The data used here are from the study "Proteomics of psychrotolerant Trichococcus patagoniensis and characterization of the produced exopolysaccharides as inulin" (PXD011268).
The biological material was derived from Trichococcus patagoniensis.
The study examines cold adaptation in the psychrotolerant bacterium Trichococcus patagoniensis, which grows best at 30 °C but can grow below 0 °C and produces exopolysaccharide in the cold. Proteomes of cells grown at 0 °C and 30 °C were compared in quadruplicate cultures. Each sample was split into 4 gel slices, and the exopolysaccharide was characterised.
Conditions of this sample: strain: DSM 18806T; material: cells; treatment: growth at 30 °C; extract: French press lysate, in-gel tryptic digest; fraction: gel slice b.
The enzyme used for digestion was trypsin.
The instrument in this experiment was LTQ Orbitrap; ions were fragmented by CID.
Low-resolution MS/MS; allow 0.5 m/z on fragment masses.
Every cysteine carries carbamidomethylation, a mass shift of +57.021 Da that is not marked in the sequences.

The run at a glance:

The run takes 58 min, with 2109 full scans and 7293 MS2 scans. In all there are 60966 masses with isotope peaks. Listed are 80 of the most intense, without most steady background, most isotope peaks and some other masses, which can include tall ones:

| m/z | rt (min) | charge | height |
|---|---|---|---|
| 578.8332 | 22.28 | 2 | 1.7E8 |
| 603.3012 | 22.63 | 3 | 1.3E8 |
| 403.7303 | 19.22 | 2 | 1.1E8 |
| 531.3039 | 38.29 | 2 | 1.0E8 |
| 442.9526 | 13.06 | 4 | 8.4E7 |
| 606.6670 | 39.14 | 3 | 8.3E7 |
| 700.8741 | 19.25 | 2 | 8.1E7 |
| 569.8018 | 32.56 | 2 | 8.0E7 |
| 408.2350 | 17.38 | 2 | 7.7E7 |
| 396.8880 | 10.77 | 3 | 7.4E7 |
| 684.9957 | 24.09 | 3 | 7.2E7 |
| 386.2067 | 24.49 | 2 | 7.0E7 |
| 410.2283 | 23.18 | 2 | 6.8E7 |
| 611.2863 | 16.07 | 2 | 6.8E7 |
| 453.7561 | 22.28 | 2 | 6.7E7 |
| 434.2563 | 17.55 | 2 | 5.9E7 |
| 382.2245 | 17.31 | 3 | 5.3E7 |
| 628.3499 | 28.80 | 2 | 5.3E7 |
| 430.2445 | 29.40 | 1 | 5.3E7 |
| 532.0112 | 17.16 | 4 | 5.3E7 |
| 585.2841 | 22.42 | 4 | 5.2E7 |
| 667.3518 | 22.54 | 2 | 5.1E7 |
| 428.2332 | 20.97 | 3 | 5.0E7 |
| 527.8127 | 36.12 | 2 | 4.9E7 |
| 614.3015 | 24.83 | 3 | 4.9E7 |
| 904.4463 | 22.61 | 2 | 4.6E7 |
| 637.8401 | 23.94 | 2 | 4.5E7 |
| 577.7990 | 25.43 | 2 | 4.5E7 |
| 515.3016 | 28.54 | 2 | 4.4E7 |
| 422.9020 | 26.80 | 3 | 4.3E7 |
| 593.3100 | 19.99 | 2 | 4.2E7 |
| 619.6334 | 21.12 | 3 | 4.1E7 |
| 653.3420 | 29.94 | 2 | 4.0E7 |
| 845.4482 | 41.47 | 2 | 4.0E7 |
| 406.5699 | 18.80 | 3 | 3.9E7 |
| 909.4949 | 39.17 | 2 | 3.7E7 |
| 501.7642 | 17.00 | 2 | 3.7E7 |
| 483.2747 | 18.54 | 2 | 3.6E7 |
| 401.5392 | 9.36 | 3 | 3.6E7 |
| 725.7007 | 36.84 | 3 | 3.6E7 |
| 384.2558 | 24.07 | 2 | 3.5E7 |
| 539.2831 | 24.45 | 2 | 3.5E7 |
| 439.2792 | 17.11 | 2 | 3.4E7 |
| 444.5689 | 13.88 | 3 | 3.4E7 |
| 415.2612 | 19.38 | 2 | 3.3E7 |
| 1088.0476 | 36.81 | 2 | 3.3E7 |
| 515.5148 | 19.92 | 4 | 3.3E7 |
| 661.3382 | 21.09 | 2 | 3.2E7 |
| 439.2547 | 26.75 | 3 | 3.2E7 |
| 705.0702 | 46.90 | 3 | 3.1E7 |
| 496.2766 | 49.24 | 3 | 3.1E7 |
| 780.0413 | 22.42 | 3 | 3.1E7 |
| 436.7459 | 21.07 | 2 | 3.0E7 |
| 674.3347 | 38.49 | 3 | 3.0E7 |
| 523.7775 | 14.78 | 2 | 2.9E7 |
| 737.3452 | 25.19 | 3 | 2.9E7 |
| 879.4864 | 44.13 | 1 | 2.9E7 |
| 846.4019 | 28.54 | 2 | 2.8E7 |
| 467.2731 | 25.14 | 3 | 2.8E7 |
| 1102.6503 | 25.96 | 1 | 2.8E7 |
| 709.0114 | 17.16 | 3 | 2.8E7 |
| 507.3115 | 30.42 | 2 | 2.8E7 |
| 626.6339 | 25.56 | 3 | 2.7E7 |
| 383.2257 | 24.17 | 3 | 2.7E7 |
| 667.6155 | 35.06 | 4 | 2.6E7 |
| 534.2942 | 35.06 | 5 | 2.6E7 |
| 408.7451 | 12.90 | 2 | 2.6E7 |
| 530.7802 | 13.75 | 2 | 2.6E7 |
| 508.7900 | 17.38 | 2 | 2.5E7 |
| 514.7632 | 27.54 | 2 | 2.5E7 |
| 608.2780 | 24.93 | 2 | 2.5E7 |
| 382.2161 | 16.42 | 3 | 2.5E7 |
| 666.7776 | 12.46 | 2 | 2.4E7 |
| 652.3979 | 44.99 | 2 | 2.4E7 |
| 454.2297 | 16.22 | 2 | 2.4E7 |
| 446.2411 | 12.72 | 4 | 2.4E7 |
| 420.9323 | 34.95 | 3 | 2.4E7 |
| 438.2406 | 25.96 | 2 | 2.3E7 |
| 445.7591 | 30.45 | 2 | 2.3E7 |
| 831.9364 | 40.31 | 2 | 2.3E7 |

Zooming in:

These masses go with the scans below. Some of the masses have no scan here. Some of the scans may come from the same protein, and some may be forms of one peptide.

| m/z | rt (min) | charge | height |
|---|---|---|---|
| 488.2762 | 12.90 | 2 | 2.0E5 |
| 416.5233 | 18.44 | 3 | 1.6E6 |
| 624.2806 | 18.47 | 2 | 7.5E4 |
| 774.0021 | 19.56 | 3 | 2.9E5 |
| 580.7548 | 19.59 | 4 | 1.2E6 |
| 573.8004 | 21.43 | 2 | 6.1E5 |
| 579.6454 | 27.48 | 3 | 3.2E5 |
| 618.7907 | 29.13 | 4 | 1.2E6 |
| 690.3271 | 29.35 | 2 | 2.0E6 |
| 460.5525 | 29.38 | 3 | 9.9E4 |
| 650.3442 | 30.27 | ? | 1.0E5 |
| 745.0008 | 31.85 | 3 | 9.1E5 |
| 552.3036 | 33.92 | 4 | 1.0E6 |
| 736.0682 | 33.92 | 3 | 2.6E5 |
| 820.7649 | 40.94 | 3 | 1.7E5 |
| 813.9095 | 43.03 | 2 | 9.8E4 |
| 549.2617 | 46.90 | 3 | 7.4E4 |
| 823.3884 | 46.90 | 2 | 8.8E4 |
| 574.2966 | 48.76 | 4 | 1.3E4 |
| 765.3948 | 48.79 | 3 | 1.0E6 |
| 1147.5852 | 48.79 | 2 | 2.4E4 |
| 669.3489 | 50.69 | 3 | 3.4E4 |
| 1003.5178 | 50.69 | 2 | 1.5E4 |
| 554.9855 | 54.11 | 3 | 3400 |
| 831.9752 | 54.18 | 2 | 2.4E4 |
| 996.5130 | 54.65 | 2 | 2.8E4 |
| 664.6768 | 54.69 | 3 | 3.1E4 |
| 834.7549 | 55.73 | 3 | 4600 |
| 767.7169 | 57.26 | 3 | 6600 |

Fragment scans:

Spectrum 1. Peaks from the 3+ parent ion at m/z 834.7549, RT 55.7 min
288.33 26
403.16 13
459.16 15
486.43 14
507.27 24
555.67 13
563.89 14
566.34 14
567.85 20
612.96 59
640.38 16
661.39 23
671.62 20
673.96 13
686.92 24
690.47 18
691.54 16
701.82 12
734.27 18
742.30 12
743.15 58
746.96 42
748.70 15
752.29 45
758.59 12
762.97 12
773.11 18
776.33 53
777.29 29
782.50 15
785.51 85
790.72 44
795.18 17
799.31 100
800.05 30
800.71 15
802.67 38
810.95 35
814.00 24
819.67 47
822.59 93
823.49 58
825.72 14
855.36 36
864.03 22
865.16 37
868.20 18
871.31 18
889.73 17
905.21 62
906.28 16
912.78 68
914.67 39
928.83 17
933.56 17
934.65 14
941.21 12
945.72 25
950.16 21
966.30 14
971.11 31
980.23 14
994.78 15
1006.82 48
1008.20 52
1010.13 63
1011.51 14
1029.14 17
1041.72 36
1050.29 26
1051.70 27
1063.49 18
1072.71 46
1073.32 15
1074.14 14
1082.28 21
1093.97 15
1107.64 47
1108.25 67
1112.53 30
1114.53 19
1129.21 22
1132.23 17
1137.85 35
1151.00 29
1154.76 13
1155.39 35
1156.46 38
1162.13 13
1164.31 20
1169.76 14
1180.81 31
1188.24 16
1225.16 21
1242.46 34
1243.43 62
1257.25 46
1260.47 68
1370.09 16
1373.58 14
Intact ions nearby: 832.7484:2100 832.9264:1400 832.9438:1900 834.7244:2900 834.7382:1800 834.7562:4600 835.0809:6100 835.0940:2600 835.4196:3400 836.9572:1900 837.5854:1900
Match: SNEVKEIIDTLQNLEDGNSDLR [almost certain, 99%]
Peak identities: 403.16: y3; 661.39: y6; 743.15: b13++; 776.33: y7; 777.29: y7 iso1; 795.18: y14++; 799.31: b14++; 864.03: b15++; 905.21: y8; 906.28: y8 iso1; 950.16: b17++; 1006.82: b18++; 1011.51: b9-NH3; 1050.29: b19++; 1108.25: b20++; 1112.53: b10-NH3; 1151.00: y20++; 1242.46: b11; 1260.47: y11; 1373.58: y12

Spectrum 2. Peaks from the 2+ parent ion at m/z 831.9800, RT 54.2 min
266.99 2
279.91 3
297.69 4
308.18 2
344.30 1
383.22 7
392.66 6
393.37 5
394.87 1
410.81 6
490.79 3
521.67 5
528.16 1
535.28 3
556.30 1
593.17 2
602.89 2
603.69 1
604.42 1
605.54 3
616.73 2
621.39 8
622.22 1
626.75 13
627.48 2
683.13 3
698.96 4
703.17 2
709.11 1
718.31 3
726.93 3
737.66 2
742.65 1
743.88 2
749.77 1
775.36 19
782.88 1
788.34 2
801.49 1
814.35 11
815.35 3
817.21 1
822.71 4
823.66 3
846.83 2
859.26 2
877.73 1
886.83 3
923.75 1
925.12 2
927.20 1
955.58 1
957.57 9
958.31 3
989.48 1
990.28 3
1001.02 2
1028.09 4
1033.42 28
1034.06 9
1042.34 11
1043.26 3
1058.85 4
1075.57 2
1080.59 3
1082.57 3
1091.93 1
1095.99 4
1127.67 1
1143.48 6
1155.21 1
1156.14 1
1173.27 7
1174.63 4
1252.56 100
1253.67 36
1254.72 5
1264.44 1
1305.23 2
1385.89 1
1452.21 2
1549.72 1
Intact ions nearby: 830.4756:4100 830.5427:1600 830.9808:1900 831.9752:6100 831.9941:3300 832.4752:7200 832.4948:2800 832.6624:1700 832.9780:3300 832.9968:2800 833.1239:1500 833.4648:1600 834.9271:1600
Match: IPSIPLPNLLDSLDR [almost certain, 99%]
Peak identities: 279.91: b3-H2O; 383.22: a4; 521.67: y9++; 621.39: b6; 622.22: b6 iso1; 626.75: y11++; 683.13: y12++; 726.93: y13++; 775.36: y14++; 814.35: b8-H2O; 822.71: prec-H2O++; 1042.34: y9; 1043.26: y9 iso1; 1252.56: y11; 1253.67: y11 iso1

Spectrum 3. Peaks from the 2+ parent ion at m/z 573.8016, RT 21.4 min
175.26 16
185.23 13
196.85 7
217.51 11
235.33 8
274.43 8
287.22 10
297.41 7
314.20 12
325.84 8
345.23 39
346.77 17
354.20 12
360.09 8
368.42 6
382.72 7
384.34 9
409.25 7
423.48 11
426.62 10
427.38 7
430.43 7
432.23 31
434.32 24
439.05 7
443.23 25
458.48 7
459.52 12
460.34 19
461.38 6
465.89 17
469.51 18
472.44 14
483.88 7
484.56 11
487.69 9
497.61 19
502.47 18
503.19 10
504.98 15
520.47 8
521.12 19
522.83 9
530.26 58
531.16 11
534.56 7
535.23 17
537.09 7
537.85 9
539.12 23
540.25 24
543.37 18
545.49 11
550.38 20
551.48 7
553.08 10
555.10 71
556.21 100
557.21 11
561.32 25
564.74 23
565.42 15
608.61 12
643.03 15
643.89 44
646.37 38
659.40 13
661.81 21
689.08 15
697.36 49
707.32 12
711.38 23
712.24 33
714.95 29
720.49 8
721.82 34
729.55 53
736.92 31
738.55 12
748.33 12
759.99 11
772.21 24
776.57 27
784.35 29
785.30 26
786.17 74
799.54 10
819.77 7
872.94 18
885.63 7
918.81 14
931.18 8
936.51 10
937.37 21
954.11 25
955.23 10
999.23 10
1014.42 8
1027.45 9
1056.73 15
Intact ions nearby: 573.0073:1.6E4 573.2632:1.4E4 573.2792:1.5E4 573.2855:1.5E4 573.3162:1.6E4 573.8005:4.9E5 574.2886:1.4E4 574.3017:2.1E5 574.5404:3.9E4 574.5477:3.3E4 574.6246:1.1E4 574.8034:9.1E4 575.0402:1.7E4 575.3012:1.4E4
Match: EMVQNISAVR [highly likely, 95%]
Peak identities: 175.26: y1; 345.23: y3; 360.09: b3; 432.23: y4; 545.49: y5; 564.74: prec-H2O++; 659.40: y6; 697.36: b6-H2O; 784.35: b7-H2O

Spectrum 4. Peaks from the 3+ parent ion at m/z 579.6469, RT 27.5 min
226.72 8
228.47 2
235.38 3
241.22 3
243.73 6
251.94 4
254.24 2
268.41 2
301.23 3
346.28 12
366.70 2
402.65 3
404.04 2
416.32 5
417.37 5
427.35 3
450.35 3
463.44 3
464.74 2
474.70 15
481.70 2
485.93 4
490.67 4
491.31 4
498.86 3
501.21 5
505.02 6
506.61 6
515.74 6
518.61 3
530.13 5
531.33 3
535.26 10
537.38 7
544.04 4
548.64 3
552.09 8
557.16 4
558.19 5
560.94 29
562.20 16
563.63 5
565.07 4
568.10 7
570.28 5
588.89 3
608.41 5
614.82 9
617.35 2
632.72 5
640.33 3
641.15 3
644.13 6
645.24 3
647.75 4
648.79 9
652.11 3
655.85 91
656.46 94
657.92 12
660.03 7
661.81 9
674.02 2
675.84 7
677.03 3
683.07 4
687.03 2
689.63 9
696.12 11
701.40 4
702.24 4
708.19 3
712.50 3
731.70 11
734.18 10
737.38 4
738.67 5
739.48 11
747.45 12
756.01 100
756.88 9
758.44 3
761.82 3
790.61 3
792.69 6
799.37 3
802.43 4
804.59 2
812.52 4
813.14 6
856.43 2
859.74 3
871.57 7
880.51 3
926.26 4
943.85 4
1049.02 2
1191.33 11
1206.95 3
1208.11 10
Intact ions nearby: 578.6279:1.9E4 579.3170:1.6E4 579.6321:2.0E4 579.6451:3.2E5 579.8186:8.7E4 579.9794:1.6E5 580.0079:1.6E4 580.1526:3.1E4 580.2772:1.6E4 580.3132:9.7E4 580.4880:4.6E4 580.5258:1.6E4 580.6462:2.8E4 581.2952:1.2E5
Match: ILSESLDAKYSLAGNR [almost certain, 99%]
Peak identities: 346.28: y3; 560.94: b10++; 756.01: y14++; 1208.11: y11 or b11

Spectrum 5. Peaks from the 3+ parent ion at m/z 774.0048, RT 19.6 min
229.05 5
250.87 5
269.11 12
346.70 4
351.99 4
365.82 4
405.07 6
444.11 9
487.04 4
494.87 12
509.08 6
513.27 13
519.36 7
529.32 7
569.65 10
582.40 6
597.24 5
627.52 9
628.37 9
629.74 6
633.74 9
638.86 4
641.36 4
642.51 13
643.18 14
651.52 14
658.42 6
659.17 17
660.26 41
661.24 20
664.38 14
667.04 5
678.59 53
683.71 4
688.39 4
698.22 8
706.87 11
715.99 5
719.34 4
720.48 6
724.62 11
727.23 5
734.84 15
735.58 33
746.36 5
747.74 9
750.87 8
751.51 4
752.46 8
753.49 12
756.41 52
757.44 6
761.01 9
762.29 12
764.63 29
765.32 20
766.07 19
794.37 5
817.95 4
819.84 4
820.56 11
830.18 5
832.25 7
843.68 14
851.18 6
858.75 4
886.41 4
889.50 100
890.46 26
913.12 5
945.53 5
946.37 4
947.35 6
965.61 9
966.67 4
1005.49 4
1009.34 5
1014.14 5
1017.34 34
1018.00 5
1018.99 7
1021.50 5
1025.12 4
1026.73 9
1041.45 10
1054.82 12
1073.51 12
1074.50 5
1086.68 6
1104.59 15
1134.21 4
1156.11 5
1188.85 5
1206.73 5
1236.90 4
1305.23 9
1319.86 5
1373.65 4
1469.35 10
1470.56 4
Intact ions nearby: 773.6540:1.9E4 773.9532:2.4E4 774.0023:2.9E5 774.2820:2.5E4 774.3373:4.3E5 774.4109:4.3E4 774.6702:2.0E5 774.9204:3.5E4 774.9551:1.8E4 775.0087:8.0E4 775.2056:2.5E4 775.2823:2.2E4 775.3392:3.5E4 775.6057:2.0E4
Match: MHHIYDEETQANSPEAYER [almost certain, 99%]
Peak identities: 269.11: b2; 569.65: b9-H2O++; 633.74: y11++ or b10-H2O++; 643.18: b10++; 664.38: b5-H2O; 678.59: b11++; 735.58: b12++; 746.36: y6-H2O; 753.49: y13-H2O++; 762.29: y13++; 819.84: y14++; 947.35: y8-H2O; 965.61: y8; 966.67: y8 iso1; 1026.73: y17++; 1073.51: b18++

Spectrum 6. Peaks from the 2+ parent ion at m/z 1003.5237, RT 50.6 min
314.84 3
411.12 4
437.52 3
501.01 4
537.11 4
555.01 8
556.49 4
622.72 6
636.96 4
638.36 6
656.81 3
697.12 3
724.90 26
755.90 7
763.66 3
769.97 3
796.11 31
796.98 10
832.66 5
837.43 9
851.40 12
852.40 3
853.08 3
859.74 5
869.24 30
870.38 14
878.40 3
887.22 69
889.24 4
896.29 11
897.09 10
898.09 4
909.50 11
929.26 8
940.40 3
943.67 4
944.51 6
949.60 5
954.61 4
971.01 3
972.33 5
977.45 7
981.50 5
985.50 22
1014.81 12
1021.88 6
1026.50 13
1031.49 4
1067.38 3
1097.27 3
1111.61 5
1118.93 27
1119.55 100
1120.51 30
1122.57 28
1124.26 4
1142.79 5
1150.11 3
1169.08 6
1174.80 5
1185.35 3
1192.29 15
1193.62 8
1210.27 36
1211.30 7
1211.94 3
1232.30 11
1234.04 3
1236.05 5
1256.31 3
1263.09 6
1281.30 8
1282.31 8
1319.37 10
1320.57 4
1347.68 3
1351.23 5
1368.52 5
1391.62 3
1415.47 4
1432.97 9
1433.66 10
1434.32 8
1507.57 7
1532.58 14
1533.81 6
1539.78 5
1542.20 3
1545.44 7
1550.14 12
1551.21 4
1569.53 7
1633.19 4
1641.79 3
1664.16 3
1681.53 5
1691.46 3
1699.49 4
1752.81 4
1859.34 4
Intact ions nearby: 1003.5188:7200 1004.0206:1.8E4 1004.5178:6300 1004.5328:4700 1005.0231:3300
Match: DVTGTVNSLPLIASSIMCK [almost certain, 99%]
Peak identities: 555.01: b6-H2O; 724.90: y6; 796.11: y7; 796.98: y7 iso1; 869.24: b9-H2O; 870.38: b9-H2O iso1; 887.22: b9; 896.29: y17++; 909.50: y8; 1097.27: b11; 1119.55: y10; 1120.51: y10 iso1; 1192.29: b12-H2O; 1210.27: b12; 1211.30: b12 iso1; 1232.30: y11; 1281.30: b13; 1282.31: b13 iso1; 1319.37: y12; 1368.52: b14; 1415.47: y13-H2O; 1433.66: y13; 1532.58: y14; 1681.53: b17-H2O

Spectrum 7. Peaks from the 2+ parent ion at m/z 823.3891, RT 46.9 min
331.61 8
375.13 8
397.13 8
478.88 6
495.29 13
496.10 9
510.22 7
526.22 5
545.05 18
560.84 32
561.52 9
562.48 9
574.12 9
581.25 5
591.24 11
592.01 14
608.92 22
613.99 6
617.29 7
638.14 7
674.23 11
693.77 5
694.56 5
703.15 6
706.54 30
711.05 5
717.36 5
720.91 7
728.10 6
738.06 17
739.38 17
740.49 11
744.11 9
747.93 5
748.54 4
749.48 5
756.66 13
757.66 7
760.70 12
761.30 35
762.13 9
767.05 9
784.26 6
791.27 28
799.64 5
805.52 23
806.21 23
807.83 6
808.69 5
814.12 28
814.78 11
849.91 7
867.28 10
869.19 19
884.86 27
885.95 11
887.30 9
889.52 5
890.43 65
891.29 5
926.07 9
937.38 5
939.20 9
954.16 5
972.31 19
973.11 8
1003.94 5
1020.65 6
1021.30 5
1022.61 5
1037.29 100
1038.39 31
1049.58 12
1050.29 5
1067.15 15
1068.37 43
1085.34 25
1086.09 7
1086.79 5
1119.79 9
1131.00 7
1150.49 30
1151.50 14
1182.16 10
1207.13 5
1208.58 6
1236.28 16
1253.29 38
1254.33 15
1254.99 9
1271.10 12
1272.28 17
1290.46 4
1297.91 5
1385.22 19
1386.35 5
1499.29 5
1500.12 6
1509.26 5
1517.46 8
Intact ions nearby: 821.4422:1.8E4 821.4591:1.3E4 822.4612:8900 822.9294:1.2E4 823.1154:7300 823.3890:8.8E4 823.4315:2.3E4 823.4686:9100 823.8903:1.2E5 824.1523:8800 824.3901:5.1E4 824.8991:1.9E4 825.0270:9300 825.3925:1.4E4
Match: FSNM[Oxidation]IFESLWNNK [almost certain, 99%]
Peak identities: 375.13: y3; 478.88: b4-NH3; 560.84: y4; 581.25: a5; 591.24: b5-H2O; 592.01: b5-NH3; 608.92: b5; 674.23: y5; 706.54: y11++; 738.06: b6-H2O; 761.30: y6; 762.13: y6 iso1; 814.12: prec-H2O++; 867.28: b7-H2O; 890.43: y7; 891.29: y7 iso1; 954.16: b8-H2O; 972.31: b8; 1037.29: y8; 1038.39: y8 iso1; 1068.37: b9-NH3; 1085.34: b9; 1150.49: y9; 1151.50: y9 iso1; 1253.29: b10-H2O; 1254.33: b10-H2O iso1

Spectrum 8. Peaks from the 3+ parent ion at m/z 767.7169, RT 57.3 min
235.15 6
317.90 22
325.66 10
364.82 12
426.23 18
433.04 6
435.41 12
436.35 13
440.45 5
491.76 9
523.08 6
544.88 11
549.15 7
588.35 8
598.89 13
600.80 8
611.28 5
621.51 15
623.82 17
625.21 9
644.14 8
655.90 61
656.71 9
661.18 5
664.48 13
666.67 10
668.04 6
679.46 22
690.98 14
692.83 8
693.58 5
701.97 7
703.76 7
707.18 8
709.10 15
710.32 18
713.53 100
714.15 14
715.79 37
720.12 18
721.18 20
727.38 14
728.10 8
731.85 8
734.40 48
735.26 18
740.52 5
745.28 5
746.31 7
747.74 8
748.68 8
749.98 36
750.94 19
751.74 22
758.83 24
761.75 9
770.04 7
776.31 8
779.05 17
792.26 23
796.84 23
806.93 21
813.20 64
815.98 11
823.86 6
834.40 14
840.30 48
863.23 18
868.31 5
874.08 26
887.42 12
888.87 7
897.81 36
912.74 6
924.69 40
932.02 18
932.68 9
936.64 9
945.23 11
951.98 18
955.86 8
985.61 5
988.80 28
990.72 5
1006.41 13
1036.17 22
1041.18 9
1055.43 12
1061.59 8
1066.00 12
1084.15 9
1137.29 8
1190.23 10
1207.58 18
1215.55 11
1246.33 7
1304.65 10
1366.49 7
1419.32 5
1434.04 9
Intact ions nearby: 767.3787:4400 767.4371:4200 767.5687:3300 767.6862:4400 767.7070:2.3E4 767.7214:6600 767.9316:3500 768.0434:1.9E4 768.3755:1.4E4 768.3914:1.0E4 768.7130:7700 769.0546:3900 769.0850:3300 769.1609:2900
Match: none found

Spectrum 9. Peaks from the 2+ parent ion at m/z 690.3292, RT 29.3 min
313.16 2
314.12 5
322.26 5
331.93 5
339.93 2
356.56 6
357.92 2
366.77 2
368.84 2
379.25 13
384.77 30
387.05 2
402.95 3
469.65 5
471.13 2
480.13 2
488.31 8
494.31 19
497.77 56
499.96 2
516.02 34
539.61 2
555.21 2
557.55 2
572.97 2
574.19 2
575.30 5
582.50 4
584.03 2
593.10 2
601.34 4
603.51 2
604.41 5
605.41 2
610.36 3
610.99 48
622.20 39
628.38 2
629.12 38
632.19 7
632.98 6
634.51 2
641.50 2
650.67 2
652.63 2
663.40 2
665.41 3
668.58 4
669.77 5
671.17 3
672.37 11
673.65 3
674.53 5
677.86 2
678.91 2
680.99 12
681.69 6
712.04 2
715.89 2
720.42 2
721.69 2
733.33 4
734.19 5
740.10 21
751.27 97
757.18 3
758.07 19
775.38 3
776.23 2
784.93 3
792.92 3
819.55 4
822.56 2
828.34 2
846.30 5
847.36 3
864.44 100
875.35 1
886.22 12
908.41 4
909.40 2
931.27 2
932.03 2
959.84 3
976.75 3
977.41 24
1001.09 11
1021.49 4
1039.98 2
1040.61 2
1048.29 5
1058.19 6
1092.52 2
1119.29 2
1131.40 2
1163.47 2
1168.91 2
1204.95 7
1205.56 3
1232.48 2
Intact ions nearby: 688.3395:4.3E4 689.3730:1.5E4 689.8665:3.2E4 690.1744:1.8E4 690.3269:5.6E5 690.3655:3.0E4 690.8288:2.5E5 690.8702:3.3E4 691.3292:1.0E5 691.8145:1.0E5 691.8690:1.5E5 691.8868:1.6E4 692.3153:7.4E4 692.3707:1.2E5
Match: ESDALLEQDGFR [almost certain, 99%]
Peak identities: 314.12: b3-H2O; 322.26: y2; 331.93: b3; 379.25: y3; 402.95: b4; 494.31: y4; 516.02: b5; 622.20: y5; 629.12: b6; 680.99: prec-H2O++; 733.33: y6-H2O; 734.19: y6-NH3; 740.10: b7-H2O; 751.27: y6; 758.07: b7; 846.30: y7-H2O; 864.44: y7; 886.22: b8; 977.41: y8; 1001.09: b9; 1205.56: b11

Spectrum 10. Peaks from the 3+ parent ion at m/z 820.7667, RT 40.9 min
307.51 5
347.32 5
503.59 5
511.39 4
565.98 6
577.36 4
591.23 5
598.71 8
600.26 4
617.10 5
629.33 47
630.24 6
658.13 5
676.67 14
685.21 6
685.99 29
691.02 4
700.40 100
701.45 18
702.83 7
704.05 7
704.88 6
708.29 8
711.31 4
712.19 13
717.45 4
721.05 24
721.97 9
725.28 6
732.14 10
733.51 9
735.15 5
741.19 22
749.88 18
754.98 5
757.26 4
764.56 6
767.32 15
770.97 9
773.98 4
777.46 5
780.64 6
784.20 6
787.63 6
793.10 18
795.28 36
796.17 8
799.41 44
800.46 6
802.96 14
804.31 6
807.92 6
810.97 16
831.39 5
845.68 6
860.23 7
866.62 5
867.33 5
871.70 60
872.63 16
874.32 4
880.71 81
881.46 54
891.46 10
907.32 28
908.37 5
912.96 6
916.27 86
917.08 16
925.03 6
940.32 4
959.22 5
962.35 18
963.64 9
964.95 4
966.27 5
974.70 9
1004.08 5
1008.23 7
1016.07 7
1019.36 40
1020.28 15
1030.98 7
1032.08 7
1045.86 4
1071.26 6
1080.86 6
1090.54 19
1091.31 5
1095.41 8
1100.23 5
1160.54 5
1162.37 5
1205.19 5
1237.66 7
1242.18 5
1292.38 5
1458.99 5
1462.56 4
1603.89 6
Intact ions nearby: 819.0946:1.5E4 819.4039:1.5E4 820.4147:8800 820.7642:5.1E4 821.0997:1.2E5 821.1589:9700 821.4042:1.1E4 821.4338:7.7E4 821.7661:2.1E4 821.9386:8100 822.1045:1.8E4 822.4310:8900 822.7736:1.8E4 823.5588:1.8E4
Match: EAVETKLPNLQFAGYVAPDELR [almost certain, 99%]
Peak identities: 629.33: y5; 630.24: y5 iso1; 685.99: b12++; 700.40: y6; 701.45: y6 iso1; 741.19: b14-H2O++ or b14-NH3++; 749.88: b14++; 799.41: y7; 800.46: y7 iso1; 831.39: b15++; 880.71: b16++; 916.27: b17++; 962.35: y8; 964.95: b18++; 1019.36: y9; 1020.28: y9 iso1; 1090.54: y10; 1237.66: y11

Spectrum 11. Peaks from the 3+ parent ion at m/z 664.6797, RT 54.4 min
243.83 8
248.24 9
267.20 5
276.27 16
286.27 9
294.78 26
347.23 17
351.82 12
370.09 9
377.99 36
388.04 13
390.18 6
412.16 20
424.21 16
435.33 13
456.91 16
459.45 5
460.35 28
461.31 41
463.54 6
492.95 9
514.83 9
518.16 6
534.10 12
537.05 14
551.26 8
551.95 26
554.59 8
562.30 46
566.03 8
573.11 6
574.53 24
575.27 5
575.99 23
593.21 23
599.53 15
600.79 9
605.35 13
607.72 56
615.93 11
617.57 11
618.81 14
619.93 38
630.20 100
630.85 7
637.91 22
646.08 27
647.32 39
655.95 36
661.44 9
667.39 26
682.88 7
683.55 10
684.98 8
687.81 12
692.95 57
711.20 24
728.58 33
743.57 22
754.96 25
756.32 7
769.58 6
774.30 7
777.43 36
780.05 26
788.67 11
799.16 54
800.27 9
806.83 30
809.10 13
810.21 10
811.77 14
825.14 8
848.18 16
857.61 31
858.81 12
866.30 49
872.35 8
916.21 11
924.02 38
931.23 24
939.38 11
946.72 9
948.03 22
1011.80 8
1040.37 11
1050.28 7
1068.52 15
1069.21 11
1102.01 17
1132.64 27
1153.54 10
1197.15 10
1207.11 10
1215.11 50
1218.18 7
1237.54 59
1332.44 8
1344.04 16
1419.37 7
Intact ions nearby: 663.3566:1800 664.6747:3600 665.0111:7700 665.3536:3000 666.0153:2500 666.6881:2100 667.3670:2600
Match: IFYLAM[Oxidation]SPEFFGIIAEK [almost certain, 99%]
Peak identities: 347.23: y3; 424.21: b3; 461.31: b8-H2O++; 518.16: y9-H2O++; 537.05: b4; 573.11: y5; 575.99: y10++; 630.20: y6; 692.95: y12++; 728.58: y13++; 777.43: y7; 866.30: y15++; 939.38: b8; 1050.28: b9-H2O; 1068.52: b9; 1237.54: y11; 1419.37: b12

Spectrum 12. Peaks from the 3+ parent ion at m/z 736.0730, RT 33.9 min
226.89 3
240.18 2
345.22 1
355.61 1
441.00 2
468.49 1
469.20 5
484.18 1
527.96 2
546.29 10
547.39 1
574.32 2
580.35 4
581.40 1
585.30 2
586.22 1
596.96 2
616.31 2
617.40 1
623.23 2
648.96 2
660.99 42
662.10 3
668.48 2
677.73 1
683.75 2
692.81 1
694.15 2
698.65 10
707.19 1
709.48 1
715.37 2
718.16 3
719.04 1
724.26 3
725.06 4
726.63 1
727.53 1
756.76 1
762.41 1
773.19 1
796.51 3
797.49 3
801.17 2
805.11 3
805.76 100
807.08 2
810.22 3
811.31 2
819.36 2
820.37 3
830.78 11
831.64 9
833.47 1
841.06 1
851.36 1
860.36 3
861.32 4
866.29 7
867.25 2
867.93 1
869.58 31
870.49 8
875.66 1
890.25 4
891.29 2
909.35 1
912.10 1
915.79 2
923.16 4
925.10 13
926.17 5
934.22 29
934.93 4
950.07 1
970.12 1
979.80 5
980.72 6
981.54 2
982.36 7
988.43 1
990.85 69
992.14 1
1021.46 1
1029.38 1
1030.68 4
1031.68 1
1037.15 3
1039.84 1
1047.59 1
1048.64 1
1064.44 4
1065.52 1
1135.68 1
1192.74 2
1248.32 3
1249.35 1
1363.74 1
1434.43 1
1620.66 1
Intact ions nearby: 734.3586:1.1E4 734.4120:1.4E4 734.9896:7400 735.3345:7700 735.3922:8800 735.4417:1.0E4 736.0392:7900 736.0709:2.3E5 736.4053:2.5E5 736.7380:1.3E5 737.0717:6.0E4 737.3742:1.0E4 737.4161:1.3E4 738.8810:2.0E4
Match: LIIEKPFGRDFASADALNTK [almost certain, 99%]
Peak identities: 226.89: b2; 469.20: b4; 546.29: y5; 547.39: y5 iso1; 585.30: b10++; 660.99: y6 or y18+++; 698.65: y19+++; 805.76: y15++; 819.36: y8; 830.78: b15++; 860.36: y16-H2O++; 866.29: b16++; 869.58: y16++; 890.25: y9; 891.29: y9 iso1; 923.16: b17++; 925.10: y17-H2O++; 934.22: y17++; 979.80: b18++; 990.85: y18++; 1030.68: b19++

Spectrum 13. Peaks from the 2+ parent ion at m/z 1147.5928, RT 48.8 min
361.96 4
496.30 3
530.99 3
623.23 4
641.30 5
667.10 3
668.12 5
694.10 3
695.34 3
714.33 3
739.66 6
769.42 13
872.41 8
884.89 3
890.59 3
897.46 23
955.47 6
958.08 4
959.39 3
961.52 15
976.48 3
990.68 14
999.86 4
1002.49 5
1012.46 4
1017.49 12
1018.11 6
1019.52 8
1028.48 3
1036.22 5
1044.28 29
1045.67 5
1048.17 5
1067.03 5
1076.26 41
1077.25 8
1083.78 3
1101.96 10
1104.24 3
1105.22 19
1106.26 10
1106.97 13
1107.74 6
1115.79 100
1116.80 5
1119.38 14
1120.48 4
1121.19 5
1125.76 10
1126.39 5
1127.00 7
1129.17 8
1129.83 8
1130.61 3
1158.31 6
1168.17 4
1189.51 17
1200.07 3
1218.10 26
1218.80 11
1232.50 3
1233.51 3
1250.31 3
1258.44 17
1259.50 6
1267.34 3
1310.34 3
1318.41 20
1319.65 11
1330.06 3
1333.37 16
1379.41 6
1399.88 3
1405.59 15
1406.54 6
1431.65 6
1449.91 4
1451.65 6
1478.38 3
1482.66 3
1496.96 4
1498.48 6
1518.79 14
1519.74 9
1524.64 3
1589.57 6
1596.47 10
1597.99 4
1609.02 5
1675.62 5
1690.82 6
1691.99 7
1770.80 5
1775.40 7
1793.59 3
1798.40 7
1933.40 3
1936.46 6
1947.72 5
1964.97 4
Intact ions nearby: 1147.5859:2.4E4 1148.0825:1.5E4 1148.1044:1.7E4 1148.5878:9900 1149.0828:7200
Match: M[Oxidation]ITQNTALFTIFGATGDLAHR [almost certain, 99%]
Peak identities: 496.30: y4; 668.12: y6; 769.42: y7; 872.41: b8-NH3; 897.46: y9; 1017.49: y19++; 1019.52: b9-NH3; 1044.28: y10; 1119.38: b10-H2O; 1232.50: b11-H2O; 1233.51: b11-NH3; 1258.44: y12; 1259.50: y12 iso1; 1405.59: y13; 1406.54: y13 iso1; 1518.79: y14; 1519.74: y14 iso1; 1690.82: y16; 1691.99: y16 iso1; 1770.80: a17; 1964.97: b19-H2O

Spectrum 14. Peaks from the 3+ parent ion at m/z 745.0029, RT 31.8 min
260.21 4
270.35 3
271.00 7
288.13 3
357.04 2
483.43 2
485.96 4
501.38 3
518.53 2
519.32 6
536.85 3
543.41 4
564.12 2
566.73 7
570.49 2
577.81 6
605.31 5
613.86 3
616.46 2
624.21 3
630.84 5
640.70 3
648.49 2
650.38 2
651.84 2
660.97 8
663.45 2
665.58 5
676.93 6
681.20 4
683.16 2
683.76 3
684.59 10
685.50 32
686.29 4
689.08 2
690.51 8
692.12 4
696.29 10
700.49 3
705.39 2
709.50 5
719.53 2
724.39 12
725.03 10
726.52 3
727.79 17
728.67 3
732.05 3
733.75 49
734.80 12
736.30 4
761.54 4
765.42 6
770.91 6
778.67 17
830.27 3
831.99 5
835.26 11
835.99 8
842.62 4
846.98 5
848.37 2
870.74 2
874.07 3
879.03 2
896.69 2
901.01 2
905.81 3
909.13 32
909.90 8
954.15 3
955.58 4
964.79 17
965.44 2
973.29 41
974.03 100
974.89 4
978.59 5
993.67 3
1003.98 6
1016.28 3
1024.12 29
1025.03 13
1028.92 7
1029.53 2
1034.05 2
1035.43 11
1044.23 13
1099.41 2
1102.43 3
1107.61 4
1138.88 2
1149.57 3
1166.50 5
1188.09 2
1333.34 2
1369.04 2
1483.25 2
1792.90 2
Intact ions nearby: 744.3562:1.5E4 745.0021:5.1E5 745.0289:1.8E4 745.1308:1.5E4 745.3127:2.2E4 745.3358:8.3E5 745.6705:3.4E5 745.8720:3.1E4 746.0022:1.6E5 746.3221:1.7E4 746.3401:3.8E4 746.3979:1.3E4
Match: WTEFNWSQSYKEKQENE [almost certain, 99%]
Peak identities: 260.21: a2; 288.13: b2; 564.12: b4; 577.81: y9++; 685.50: y11++; 696.29: b16+++; 778.67: y12++; 835.26: y13++; 909.13: y14++; 964.79: y15-H2O++ or y15-NH3++; 973.29: y15++; 1024.12: y16++; 1166.50: b9

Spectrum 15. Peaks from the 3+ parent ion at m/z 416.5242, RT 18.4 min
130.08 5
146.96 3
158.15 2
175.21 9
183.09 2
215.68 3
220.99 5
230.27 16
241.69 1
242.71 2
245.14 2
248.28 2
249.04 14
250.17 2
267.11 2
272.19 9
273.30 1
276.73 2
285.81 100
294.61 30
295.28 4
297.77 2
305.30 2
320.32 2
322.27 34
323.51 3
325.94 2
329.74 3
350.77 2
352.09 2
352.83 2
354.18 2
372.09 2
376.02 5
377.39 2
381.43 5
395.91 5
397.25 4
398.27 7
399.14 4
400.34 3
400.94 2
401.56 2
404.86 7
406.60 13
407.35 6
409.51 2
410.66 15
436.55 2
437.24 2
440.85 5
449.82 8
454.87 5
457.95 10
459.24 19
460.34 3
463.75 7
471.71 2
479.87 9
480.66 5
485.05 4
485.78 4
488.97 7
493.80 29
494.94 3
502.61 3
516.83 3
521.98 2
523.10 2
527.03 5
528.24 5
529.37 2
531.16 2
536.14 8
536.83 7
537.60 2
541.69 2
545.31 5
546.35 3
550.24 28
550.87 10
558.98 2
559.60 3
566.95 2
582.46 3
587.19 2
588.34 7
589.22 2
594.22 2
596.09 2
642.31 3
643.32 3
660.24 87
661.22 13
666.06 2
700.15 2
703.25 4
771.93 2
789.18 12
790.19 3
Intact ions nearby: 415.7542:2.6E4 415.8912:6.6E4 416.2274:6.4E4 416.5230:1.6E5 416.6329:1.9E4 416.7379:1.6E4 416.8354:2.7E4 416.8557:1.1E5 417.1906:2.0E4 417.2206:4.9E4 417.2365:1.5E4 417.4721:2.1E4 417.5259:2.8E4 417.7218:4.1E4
Match: RDWSDEHFR [almost certain, 99%]
Peak identities: 175.21: y1; 272.19: b2; 285.81: y4-H2O++; 294.61: y4++; 322.27: y2; 410.66: prec-H2O+++; 459.24: y3; 460.34: y3 iso1; 479.87: y7-H2O++; 545.31: b4; 588.34: y4; 589.22: y4 iso1; 660.24: b5; 661.22: b5 iso1; 703.25: y5; 789.18: b6; 790.19: b6 iso1

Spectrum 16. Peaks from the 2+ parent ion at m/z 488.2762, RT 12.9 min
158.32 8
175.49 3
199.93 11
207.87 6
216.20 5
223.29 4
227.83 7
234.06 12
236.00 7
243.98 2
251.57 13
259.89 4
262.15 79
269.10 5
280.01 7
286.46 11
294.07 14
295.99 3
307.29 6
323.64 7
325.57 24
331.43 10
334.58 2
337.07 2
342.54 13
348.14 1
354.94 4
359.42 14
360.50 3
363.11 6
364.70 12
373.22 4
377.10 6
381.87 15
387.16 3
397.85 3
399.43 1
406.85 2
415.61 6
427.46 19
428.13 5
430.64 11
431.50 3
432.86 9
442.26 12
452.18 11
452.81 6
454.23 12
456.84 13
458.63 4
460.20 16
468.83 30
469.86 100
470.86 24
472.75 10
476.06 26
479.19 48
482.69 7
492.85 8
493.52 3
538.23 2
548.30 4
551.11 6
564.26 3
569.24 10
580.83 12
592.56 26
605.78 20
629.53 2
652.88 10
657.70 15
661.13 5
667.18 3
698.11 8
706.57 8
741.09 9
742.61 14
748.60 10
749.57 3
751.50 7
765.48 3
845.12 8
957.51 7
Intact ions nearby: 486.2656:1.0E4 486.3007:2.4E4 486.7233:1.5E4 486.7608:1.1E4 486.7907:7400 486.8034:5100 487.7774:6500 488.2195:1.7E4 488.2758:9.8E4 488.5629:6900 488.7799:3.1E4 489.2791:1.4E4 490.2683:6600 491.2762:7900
Match: unknown

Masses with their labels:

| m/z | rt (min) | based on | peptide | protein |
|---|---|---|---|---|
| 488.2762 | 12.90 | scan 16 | unassigned | - |
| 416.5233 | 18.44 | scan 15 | RDWSDEHFR | zwf |
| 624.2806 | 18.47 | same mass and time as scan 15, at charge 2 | RDWSDEHFR | zwf |
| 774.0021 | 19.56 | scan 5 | MHHIYDEETQANSPEAYER | zwf |
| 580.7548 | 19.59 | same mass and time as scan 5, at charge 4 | MHHIYDEETQANSPEAYER | zwf |
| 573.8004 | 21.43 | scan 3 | EMVQNISAVR | zwf |
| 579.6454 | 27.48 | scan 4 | ILSESLDAKYSLAGNR | zwf |
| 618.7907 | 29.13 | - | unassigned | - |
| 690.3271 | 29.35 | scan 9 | ESDALLEQDGFR | zwf |
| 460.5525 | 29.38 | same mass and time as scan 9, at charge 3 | ESDALLEQDGFR | zwf |
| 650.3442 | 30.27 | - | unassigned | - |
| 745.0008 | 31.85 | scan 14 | WTEFNWSQSYKEKQENE | zwf |
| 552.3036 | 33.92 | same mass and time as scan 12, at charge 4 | LIIEKPFGRDFASADALNTK | zwf |
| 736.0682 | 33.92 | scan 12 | LIIEKPFGRDFASADALNTK | zwf |
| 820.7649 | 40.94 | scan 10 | EAVETKLPNLQFAGYVAPDELR | 1,2-diacylglycerol-3-alpha-glucose alpha-1,2-glucosyltransferase (A0A2T5IR41) |
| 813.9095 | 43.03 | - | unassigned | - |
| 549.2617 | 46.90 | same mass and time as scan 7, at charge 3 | FSNM[Oxidation]IFESLWNNK | zwf |
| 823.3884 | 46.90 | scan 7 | FSNM[Oxidation]IFESLWNNK | zwf |
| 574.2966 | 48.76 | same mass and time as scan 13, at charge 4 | M[Oxidation]ITQNTALFTIFGATGDLAHR | zwf |
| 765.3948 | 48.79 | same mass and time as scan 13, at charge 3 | M[Oxidation]ITQNTALFTIFGATGDLAHR | zwf |
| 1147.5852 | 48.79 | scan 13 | M[Oxidation]ITQNTALFTIFGATGDLAHR | zwf |
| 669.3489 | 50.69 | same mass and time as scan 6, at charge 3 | DVTGTVNSLPLIASSIMCK | Pyrimidine-nucleoside phosphorylase (A0A2T5IMU0) |
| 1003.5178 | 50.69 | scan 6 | DVTGTVNSLPLIASSIMCK | Pyrimidine-nucleoside phosphorylase (A0A2T5IMU0) |
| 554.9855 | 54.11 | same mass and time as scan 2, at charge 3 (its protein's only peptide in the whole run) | IPSIPLPNLLDSLDR | galT (rests on one peptide) |
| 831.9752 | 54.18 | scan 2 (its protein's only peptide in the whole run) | IPSIPLPNLLDSLDR | galT (rests on one peptide) |
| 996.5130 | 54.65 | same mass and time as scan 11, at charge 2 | IFYLAM[Oxidation]SPEFFGIIAEK | zwf |
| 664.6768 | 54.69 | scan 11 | IFYLAM[Oxidation]SPEFFGIIAEK | zwf |
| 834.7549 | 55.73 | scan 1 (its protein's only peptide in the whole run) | SNEVKEIIDTLQNLEDGNSDLR | P-loop uncharacterized protein DUF2791 (A0A2T5IDS5) (rests on one peptide) |
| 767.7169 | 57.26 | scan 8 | unassigned | - |

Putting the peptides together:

- Scans 3, 4, 5, 7, 9, 11, 12, 13, 14 and 15: 10 peptides of Glucose-6-phosphate 1-dehydrogenase (zwf, A0A2T5ILC9). These scans cover residues 1-21, 48-56, 98-130, 145-164, 184-206, 405-423 and 478-506 of its 506 residues.